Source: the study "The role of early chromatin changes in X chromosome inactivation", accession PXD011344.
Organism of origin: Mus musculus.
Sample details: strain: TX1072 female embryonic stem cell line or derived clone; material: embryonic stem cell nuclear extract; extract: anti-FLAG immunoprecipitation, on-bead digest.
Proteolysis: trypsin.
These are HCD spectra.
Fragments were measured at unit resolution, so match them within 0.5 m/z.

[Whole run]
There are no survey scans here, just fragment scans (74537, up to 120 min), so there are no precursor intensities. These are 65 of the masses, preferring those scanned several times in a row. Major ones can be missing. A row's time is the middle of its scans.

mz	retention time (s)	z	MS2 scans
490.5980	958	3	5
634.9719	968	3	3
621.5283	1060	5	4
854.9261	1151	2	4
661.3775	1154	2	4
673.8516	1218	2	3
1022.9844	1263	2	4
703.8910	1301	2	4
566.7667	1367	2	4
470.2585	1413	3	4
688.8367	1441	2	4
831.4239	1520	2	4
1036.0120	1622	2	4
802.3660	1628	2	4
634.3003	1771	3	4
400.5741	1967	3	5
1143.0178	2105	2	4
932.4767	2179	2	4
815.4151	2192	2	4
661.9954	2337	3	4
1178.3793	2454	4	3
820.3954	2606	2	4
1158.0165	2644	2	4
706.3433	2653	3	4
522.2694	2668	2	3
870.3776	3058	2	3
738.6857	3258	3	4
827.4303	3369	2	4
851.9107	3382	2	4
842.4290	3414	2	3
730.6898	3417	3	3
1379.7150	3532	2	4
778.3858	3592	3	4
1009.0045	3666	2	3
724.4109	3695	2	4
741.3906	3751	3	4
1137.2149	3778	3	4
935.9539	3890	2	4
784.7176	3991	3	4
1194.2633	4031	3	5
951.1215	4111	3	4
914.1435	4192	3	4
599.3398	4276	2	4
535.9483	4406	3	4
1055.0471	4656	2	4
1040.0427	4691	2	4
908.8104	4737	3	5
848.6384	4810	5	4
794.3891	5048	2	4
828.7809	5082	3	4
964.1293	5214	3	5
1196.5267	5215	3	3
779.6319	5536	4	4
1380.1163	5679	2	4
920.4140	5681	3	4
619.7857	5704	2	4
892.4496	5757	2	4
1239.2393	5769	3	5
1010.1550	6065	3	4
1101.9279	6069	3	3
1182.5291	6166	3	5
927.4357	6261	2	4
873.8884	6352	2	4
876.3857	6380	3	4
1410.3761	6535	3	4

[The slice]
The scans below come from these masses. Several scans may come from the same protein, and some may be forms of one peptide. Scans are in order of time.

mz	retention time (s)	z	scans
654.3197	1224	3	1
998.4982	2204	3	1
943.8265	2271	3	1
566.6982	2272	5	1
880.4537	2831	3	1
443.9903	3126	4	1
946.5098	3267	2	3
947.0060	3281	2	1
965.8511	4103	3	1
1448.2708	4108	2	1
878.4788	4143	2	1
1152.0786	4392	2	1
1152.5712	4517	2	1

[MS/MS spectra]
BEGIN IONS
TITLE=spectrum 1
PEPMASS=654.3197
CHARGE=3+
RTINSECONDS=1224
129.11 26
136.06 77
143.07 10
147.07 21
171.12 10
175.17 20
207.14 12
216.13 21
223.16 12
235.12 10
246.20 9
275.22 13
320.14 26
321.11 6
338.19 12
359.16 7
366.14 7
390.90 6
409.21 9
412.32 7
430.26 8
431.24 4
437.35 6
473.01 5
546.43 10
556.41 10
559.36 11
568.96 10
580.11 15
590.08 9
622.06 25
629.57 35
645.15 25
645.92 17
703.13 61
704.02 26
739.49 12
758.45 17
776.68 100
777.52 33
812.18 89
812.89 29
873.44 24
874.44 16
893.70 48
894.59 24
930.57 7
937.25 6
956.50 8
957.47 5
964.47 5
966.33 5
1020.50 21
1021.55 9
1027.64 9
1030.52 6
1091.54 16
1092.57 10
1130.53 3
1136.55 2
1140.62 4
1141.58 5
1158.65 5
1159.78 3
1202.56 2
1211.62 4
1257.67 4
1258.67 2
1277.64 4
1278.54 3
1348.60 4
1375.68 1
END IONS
Peak annotations: -
Call: unassigned

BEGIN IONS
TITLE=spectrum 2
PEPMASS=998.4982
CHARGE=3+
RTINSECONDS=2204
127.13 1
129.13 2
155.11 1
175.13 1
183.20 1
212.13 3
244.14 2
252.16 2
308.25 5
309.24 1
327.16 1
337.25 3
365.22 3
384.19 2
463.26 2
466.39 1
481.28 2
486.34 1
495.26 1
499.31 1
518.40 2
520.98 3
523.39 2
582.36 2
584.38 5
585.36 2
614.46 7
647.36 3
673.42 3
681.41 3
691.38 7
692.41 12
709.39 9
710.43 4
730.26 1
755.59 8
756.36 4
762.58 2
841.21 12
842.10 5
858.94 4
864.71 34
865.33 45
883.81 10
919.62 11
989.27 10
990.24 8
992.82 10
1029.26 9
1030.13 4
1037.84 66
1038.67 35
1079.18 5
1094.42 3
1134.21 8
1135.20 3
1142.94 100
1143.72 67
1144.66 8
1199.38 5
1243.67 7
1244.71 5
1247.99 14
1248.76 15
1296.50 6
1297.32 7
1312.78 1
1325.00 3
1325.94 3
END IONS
Peak annotations:
  584.38 y5
  520.98 y10 2+
  841.21 y18 2+
  989.27 y21 2+ +PAQ[Deamidated]
  1037.84 y22 2+ +P
  1094.42 y23 2+ +L
  1142.94 y24 2+ +P
  1247.99 y26 2+ +PL
  864.71 y27 3+ +P
  883.81 y28 3+ +G
  709.39 b8
  919.62 b10 +PL
  1029.26 y22-H2O 2+
  1134.21 y24-H2O 2+
  384.19 b5-H2O
  481.28 b6-H2O
  691.38 b8-H2O
  692.41 y22 3+ or b8-NH3
  992.82 precursor-H2O 3+
  585.36 y5 iso1
  710.43 b8 iso1
Call: GEGTGPPLPLPPAQ[Deamidated]PGAEGGGDRGAGDRPSPK (prob. 0.30); else GEGTGPPLPLPPAQPGAEGGGDRGAGDRPSPK isolated at M+1 (prob. 0.10); else GEGTGPPLPLPPAQPGAEGGGDR[Deamidated]GAGDRPSPK (prob. 0.05); else another sequence or form (prob. 0.55)

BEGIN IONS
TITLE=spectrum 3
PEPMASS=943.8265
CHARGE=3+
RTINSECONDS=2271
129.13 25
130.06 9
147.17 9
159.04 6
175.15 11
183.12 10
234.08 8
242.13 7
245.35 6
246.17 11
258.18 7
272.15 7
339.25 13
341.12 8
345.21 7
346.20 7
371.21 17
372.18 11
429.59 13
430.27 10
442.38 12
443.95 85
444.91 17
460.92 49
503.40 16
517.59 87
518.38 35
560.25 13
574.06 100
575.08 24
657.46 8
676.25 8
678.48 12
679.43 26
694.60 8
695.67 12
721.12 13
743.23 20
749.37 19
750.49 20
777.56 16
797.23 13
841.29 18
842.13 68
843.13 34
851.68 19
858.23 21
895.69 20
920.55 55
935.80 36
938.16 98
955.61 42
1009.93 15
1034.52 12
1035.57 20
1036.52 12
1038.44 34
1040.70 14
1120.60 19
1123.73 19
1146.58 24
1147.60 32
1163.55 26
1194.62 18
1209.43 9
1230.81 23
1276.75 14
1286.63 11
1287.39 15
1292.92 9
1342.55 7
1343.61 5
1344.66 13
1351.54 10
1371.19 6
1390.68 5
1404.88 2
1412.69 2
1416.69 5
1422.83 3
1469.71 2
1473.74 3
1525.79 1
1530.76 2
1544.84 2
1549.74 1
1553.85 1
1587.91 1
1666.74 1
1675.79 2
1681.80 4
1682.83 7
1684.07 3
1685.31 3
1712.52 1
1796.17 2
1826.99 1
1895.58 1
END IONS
Peak annotations:
  175.15 y1 +R
  246.17 y2 +A
  345.21 y3 +V
  676.25 y6 +GHH
  920.55 y8 +PF
  460.92 y8 2+
  1035.57 y9 +D
  1163.55 y10 +Q
  1276.75 y11 +I
  695.67 y12 2+ +L
  1009.93 y17 2+
  1038.44 y18 2+ +G
  1194.62 y21 2+ +AEL
  1286.63 y23 2+ +IA
  858.23 y23 3+
  1351.54 y24 2+ +E
  258.18 b2 +KE
  371.21 b3 +I
  442.38 b4 +A
  721.12 b13 2+
  1553.85 b14 +L
  777.56 b14 2+
  955.61 b17 2+ +IQD
  1292.92 b23 2+
  1146.58 y10-NH3
  1422.83 b13-H2O
  938.16 precursor-H2O 3+
  1036.52 y9 iso1
Call: KEIAAELGEKNQELIQDPFGHHVAR (prob. 0.99)

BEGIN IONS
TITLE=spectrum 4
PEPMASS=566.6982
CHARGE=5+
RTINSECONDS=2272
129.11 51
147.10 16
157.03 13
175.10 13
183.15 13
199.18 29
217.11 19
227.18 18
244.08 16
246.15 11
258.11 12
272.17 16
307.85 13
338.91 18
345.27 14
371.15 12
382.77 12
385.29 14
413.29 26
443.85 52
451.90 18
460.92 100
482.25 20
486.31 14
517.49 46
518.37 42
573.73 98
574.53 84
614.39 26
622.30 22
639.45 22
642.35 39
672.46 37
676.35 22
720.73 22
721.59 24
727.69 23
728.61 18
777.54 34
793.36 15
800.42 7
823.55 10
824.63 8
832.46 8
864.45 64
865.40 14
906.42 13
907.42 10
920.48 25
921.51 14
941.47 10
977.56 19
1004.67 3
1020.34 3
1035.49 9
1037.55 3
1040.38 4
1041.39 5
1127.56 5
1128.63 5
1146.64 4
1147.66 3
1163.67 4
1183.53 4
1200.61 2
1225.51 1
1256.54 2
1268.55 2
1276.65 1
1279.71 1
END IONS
Same neutral mass as scan 3, in a different charge state and at about the same time. Recurring here: scan 3's y2, y3, y6, y8, y8 2+, y9, y10 and y11.
Peak annotations:
  175.10 y1 +R
  246.15 y2 +A
  345.27 y3 +V
  482.25 y4 +H
  676.35 y6 +GH
  338.91 y6 2+
  823.55 y7 +F
  920.48 y8 +P
  460.92 y8 2+
  1035.49 y9 +D
  1163.67 y10 +Q
  1276.65 y11 +I
  258.11 b2 +KE
  371.15 b3 +I
  642.35 b6 +AAE
  941.47 b9 +LGE
  1183.53 b11 +KN
  720.73 b13 2+ +QE
  777.54 b14 2+ +L
  157.03 y1-H2O
  1146.64 y10-NH3
  614.39 a6
  921.51 y8 iso1
  1147.66 y10-NH3 iso1
Call: KEIAAELGEKNQELIQDPFGHHVAR (prob. 0.99)

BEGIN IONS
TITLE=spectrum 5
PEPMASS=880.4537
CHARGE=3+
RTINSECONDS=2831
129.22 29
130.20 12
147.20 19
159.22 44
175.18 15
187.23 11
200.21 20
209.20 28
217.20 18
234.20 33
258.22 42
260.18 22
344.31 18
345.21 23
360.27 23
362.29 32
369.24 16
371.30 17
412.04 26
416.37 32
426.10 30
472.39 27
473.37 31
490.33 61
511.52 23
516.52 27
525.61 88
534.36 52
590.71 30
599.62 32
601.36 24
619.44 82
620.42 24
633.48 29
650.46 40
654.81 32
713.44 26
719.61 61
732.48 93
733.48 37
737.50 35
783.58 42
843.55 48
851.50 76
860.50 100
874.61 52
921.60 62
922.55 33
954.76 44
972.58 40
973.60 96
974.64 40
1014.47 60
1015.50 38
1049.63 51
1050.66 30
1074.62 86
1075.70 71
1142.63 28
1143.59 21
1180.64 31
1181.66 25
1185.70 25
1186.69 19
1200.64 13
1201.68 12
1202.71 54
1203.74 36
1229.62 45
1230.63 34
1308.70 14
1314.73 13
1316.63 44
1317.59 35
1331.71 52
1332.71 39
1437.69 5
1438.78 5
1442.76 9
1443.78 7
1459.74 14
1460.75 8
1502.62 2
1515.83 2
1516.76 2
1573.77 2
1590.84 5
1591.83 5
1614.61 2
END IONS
Peak annotations:
  147.20 y1 +K
  234.20 y2 +S
  362.29 y3 +Q
  490.33 y4 +Q
  619.44 y5 +E
  732.48 y6 +L
  860.50 y7 +Q
  973.60 y8 +L
  1074.62 y9 +T
  1202.71 y10 +Q
  1331.71 y11 +E
  1459.74 y12 +Q
  1590.84 y13 +M
  209.20 b2 +HA
  650.46 b6
  737.50 b7 +S
  369.24 b7 2+
  426.10 b8 2+ +L
  921.60 b9 +A
  1049.63 b10 +Q
  525.61 b10 2+
  1180.64 b11 +M
  590.71 b11 2+
  1308.70 b12 +Q
  654.81 b12 2+
  1437.69 b13 +E
  719.61 b13 2+
  783.58 b14 2+ +Q
  954.76 b17 2+ +TLQ
  129.22 y1-H2O
  217.20 y2-NH3
  344.31 y3-H2O
  345.21 y3-NH3
  472.39 y4-H2O
  601.36 y5-H2O
  1185.70 y10-NH3
  1314.73 y11-NH3
  1442.76 y12-NH3
  1573.77 y13-NH3
  633.48 b6-NH3
  874.61 precursor-H2O 3+
  620.42 y5 iso1
  733.48 y6 iso1
  922.55 b9 iso1
  974.64 y8 iso1
  1050.66 b10 iso1
  1181.66 b11 iso1
  1186.69 y10-NH3 iso1
  1332.71 y11 iso1
  1438.78 b13 iso1
  1443.78 y12-NH3 iso1
  1460.75 y12 iso1
  1591.83 y13 iso1
Call: HAKEALSLAQMQEQTLQLEQQSK (prob. 0.99)

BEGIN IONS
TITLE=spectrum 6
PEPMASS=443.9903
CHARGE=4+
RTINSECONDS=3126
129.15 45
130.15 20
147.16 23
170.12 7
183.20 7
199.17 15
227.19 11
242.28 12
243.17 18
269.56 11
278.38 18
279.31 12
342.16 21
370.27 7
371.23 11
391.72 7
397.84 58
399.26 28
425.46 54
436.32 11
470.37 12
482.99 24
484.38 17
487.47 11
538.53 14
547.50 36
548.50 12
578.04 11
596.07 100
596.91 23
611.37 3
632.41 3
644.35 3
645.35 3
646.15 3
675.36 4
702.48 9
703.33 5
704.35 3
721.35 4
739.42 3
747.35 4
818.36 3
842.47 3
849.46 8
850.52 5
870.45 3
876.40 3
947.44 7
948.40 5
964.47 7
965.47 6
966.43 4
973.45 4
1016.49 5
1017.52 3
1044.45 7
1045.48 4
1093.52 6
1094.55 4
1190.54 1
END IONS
Peak annotations:
  147.16 y1 +K
  849.46 y7
  425.46 y7 2+
  964.47 y8 +D
  482.99 y8 2+
  1093.52 y9 +E
  547.50 y9 2+
  1190.54 y10 +P
  596.07 y10 2+
  397.84 y10 3+
  242.28 b2 +IK
  484.38 b4 +LE
  129.15 y1-H2O
  538.53 y9-H2O 2+
  850.52 y7 iso1
  1094.55 y9 iso1
Call: IKLEVPEDLRQMCAK (prob. 0.99)

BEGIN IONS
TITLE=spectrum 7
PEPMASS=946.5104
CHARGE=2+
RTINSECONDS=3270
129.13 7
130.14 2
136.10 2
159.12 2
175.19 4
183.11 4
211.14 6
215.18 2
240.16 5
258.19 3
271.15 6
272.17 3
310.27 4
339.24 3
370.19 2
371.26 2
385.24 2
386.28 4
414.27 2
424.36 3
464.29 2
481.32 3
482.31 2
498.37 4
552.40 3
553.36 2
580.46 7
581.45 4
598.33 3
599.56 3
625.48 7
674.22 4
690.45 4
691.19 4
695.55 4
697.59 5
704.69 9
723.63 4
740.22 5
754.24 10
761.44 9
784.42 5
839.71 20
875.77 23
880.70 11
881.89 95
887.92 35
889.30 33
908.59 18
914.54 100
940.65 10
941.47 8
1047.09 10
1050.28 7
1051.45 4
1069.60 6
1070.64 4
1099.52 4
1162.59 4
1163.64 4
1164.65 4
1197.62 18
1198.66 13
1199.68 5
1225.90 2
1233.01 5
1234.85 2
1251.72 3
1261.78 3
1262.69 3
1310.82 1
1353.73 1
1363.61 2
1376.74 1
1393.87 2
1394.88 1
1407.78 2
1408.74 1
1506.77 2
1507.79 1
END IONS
Peak annotations:
  215.18 y2 +VP
  695.55 y7
  258.19 b2 +KE
  784.42 b7
  1069.60 b10 +DGL
  1197.62 b11 +Q
  1407.78 b13 +PL
  704.69 b13 2+
  754.24 b14 2+ +V
  839.71 b16 2+ +NG
  889.30 b17 2+ +V
  240.16 b2-H2O
  1070.64 b10 iso1
  1198.66 b11 iso1
  1408.74 b13 iso1
Call: KEKPDSVDGLQPLVNGVP (prob. 0.95)

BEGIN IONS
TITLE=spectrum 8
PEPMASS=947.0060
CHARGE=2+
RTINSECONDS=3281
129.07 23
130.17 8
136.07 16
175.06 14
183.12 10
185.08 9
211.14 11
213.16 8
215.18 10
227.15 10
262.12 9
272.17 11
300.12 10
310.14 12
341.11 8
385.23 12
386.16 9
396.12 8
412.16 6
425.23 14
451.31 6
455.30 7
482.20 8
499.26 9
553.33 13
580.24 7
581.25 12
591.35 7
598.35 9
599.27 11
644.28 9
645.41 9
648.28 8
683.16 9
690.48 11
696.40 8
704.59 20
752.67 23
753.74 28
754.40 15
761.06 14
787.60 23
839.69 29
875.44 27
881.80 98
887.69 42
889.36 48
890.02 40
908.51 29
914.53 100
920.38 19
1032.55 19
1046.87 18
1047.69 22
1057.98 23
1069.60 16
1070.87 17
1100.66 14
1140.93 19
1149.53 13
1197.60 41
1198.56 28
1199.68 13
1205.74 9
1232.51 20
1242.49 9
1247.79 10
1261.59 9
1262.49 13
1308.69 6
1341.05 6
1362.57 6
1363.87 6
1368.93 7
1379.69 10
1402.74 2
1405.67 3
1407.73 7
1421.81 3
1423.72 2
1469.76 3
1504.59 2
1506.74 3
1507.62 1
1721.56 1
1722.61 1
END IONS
Relative to scan 7, the neutral mass is about 0.99 Da heavier. Shared peaks include that scan's b10, b11, b13, b13 2+, b17 2+ and y2.
Peak annotations:
  215.18 y2 +VP
  272.17 y3 +G
  599.27 y6 +LVN[Deamidated]
  696.40 y7 +P
  598.35 b5
  1069.60 b10
  1197.60 b11 +Q
  1407.73 b13 +PL
  704.59 b13 2+
  1506.74 b14 +V
  889.36 b17 2+ +N[Deamidated]GV
  580.24 b5-H2O
  455.30 a4
  581.25 b5-NH3 or y6-H2O
  1198.56 b11 iso1
Call: KEKPDSVDGLQPLVN[Deamidated]GVP (prob. 0.98)

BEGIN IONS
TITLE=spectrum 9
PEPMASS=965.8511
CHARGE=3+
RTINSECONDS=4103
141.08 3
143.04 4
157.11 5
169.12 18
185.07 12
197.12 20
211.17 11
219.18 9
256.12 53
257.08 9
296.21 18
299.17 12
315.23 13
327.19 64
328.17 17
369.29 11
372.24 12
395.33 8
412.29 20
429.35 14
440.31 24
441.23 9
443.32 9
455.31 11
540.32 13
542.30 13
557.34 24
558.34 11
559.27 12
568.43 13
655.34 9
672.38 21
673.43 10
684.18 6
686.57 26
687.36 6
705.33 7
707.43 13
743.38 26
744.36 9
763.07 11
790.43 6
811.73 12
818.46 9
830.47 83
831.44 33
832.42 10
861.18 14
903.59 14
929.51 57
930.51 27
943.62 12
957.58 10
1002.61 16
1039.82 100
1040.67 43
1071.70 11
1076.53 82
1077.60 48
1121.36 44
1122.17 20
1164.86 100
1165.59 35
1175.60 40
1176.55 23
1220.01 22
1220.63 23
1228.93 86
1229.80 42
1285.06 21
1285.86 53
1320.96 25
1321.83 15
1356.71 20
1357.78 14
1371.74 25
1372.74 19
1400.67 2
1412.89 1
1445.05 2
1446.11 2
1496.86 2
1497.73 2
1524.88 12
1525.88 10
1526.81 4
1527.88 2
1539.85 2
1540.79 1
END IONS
Peak annotations:
  315.23 y3 +PAK
  372.24 y4 +G
  429.35 y5 +G
  557.34 y6 +Q
  672.38 y7 +D
  743.38 y8 +A
  830.47 y9 +S
  929.51 y10 +V
  1076.53 y11 +F
  1175.60 y12 +V
  1371.74 y14 +PV
  686.57 y14 2+
  1539.85 y16 +PA
  1039.82 y21 2+
  1121.36 y22 2+ +Y
  1164.86 y23 2+ +S
  1228.93 y24 2+ +Q
  1285.06 y25 2+ +L
  1320.96 y26 2+ +A
  143.04 b2 +AA
  256.12 b3 +L
  327.19 b4 +A
  440.31 b5 +L
  568.43 b6 +Q
  818.46 b8 +SY
  1071.70 b10 +PR
  1356.71 b13 +PST
  1524.88 b15 +PA
  763.07 b15 2+
  811.73 b16 2+ +P
  861.18 b17 2+ +V
  299.17 a4
  790.43 a8
  1496.86 a15
  412.29 a5 or y5-NH3
  540.32 y6-NH3 or a6
  655.34 b7 or y7-NH3
  441.23 b5 iso1
  558.34 y6 iso1
  673.43 y7 iso1
  744.36 y8 iso1
  831.44 y9 iso1
  930.51 y10 iso1
  1077.60 y11 iso1
  1176.55 y12 iso1
  1357.78 b13 iso1
  1372.74 y14 iso1
  1525.88 b15 iso1
  1540.79 y16 iso1
Call: AALALQSYPRPSTPAPVVFVSADQGGPAK (prob. 0.99)

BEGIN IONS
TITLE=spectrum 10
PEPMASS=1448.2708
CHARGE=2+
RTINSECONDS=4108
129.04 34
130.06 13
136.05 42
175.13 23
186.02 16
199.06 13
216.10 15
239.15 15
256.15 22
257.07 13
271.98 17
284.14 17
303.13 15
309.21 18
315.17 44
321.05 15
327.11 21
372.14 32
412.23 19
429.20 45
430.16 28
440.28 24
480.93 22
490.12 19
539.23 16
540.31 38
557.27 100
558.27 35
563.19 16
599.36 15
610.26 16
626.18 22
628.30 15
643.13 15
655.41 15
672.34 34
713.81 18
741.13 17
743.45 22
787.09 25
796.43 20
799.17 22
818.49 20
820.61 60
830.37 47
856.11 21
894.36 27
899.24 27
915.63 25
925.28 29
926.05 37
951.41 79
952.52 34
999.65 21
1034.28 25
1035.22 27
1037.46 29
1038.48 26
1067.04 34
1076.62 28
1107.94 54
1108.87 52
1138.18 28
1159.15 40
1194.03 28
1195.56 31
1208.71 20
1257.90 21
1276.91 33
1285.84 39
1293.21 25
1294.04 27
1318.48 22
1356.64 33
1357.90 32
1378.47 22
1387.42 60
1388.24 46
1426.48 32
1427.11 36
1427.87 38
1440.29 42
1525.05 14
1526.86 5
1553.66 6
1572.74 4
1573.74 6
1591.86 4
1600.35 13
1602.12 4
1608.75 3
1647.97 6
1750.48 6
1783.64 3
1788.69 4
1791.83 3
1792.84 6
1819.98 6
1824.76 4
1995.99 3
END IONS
The same neutral mass as scan 9, at another charge and at about the same time. Recurring here: that scan's y3, y4, y5, y6, y7, y8, y9 and y11.
Peak annotations:
  315.17 y3 +PAK
  372.14 y4 +G
  429.20 y5 +G
  557.27 y6 +Q
  672.34 y7 +D
  743.45 y8 +A
  830.37 y9 +S
  1076.62 y11 +FV
  256.15 b3 +AAL
  327.11 b4 +A
  440.28 b5 +L
  655.41 b7 +QS
  818.49 b8 +Y
  915.63 b9 +P
  1356.64 b13
  1819.98 b18
  129.04 y1-H2O
  539.23 y6-H2O
  239.15 b3-NH3
  309.21 b4-H2O
  1791.83 a18
  412.23 a5 or y5-NH3
  136.05 imm. Y
  558.27 y6 iso1
Call: AALALQSYPRPSTPAPVVFVSADQGGPAK (prob. 0.99)

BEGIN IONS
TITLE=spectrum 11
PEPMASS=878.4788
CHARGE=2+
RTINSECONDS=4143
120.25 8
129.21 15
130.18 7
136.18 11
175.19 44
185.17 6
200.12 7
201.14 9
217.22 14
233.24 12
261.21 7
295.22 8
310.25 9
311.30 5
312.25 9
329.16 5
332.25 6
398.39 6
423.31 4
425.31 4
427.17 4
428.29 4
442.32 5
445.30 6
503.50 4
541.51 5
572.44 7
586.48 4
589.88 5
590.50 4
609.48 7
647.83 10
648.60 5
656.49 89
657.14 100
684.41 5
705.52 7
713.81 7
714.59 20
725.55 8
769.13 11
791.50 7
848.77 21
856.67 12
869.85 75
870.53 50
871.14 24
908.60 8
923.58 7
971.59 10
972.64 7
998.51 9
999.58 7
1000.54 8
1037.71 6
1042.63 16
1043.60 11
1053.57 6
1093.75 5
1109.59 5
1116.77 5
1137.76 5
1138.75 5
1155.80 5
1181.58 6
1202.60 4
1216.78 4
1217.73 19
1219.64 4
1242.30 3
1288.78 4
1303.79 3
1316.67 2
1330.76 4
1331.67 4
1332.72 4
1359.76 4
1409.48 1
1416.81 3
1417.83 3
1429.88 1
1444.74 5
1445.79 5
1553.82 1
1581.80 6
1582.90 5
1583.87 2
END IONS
Peak annotations:
  175.19 y1 +R
  425.31 y3 +LH
  572.44 y4 +F
  870.53 y7 +LNA
  971.59 y8 +T
  1042.63 y9 +A
  656.49 y11 2+ +LR
  201.14 b2 +IS
  445.30 b4 +ED
  999.58 b9
  1331.67 b12 +NAF
  1444.74 b13 +L
  1581.80 b14 +H
  295.22 y2-NH3
  427.17 b4-H2O
  1303.79 a12
  1416.81 a13
  312.25 y2 or b3-H2O
  869.85 precursor-H2O 2+
  120.25 imm. F
  972.64 y8 iso1
  1043.60 y9 iso1
  1332.72 b12 iso1
  1445.79 b13 iso1
  1582.90 b14 iso1
Call: ISEDLRATLNAFLHR (prob. 0.99)

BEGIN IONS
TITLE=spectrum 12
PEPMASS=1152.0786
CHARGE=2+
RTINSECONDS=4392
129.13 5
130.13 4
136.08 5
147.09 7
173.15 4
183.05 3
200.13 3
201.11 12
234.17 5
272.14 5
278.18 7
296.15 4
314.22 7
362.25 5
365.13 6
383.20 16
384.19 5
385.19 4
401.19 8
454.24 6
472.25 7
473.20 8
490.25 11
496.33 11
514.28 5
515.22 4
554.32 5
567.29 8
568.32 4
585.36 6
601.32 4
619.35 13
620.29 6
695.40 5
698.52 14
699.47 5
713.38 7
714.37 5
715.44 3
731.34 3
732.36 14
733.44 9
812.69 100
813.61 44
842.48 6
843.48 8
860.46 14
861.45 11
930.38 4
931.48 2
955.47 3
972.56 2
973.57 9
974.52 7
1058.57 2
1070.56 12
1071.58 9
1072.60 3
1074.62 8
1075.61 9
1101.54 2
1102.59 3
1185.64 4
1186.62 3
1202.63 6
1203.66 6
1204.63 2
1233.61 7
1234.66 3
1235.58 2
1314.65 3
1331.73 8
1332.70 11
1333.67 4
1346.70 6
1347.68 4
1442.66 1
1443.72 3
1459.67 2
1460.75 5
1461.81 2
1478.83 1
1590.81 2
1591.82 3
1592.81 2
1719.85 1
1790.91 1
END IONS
Against scan 5, this peptide measures about 336.20 Da lighter. Shared peaks include that scan's y5, y6, y7, y8, y9, y10, y11 and y13. Shifted by that mass: scan 5's b6 to 314.22 (b3 here), b7 to 401.19 (b4 here), b9 to 585.36 (b6 here), b10 to 713.38 (b7 here), b12 to 972.56 (b9 here).
Peak annotations:
  147.09 y1 +K
  234.17 y2 +S
  362.25 y3 +Q
  490.25 y4 +Q
  619.35 y5 +E
  732.36 y6 +L
  860.46 y7 +Q
  973.57 y8 +L
  1074.62 y9 +T
  1202.63 y10 +Q
  1331.73 y11 +E
  1590.81 y13 +MQ
  201.11 b2 +EA
  314.22 b3 +L
  401.19 b4 +S
  514.28 b5 +L
  585.36 b6 +A
  713.38 b7 +Q
  972.56 b9 +MQ
  1101.54 b10 +E
  1443.72 b13 +QTL
  129.13 y1-H2O
  472.25 y4-H2O
  473.20 y4-NH3
  601.32 y5-H2O
  842.48 y7-H2O
  843.48 y7-NH3
  1185.64 y10-NH3
  1314.65 y11-NH3
  1442.66 y12-NH3
  183.05 b2-H2O
  296.15 b3-H2O
  383.20 b4-H2O
  496.33 b5-H2O
  567.29 b6-H2O
  695.40 b7-H2O
  955.47 b9-NH3
  173.15 a2
  620.29 y5 iso1
  1186.62 y10-NH3 iso1
Call: EALSLAQMQEQTLQLEQQSK (prob. 0.99)

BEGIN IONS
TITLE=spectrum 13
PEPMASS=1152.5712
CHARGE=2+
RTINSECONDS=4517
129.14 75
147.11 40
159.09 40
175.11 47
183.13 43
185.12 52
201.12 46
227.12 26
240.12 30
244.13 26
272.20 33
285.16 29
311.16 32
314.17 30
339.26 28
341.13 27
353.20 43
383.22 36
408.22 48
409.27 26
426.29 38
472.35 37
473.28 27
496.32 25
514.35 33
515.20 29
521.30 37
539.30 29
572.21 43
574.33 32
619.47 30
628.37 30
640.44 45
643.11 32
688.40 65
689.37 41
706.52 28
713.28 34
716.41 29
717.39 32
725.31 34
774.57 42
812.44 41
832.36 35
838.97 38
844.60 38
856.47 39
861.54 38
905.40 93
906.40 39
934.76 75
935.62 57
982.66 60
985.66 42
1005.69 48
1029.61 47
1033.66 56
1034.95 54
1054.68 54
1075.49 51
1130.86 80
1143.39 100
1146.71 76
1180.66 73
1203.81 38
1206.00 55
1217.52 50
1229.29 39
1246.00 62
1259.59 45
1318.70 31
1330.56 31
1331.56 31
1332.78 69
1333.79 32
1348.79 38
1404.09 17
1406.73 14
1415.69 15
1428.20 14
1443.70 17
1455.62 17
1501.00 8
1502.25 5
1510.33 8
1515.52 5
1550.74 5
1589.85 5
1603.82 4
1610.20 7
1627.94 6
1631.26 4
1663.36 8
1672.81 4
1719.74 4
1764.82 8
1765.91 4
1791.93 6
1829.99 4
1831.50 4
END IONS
Compared with scan 12, the neutral mass is about 0.99 Da heavier. Shared peaks include scan 12's b2, b3, b5, b7, b13, y1 and y5.
Peak annotations:
  147.11 y1 +K
  619.47 y5
  861.54 y7 +Q[Deamidated]L
  1075.49 y9 +TL
  1203.81 y10 +Q
  1332.78 y11 +E
  1719.74 y14 +QMQ
  201.12 b2 +EA
  314.17 b3 +L
  514.35 b5 +SL
  713.28 b7 +AQ
  844.60 b8 +M
  1330.56 b12
  1443.70 b13 +L
  129.14 y1-H2O
  183.13 b2-H2O
  383.22 b4-H2O
  496.32 b5-H2O
  1415.69 a13
  1143.39 precursor-H2O 2+
  1331.56 b12 iso1
  1333.79 y11 iso1
Call: EALSLAQMQEQTLQ[Deamidated]LEQQSK (prob. 0.80); else EALSLAQMQEQTLQLEQQ[Deamidated]SK (prob. 0.05); else EALSLAQMQEQTLQLEQ[Deamidated]QSK (prob. 0.05)

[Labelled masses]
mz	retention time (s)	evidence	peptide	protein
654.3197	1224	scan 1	not assigned	-
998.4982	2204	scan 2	GEGTGPPLPLPPAQ[Deamidated]PGAEGGGDRGAGDRPSPK (only a guess)	Atad3a, if the peptide is right
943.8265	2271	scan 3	KEIAAELGEKNQELIQDPFGHHVAR	Nop9
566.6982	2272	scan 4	KEIAAELGEKNQELIQDPFGHHVAR	Nop9
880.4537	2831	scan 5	HAKEALSLAQMQEQTLQLEQQSK	Atad3a
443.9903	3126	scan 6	IKLEVPEDLRQMCAK	Fmr1
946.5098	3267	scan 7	KEKPDSVDGLQPLVNGVP	Fmr1
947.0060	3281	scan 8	KEKPDSVDGLQPLVN[Deamidated]GVP	Fmr1
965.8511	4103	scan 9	AALALQSYPRPSTPAPVVFVSADQGGPAK	Fbxo46
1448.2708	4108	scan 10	AALALQSYPRPSTPAPVVFVSADQGGPAK	Fbxo46
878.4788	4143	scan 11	ISEDLRATLNAFLHR	Atad3a
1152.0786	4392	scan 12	EALSLAQMQEQTLQLEQQSK	Atad3a
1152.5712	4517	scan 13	EALSLAQMQEQTLQ[Deamidated]LEQQSK (site uncertain)	Atad3a

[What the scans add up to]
- Scans 5, 11, 12 and 13: 3 peptides of ATPase family AAA domain-containing protein 3A (Atad3a, Q925I1). These scans cover residues 69-91 and 424-438 of its 591 residues. Scan 2 may belong here too.
- Scans 6, 7 and 8: 2 peptides of Fragile X messenger ribonucleoprotein 1 (Fmr1, P35922). These scans cover residues 129-143 and 597-614 of its 614 residues.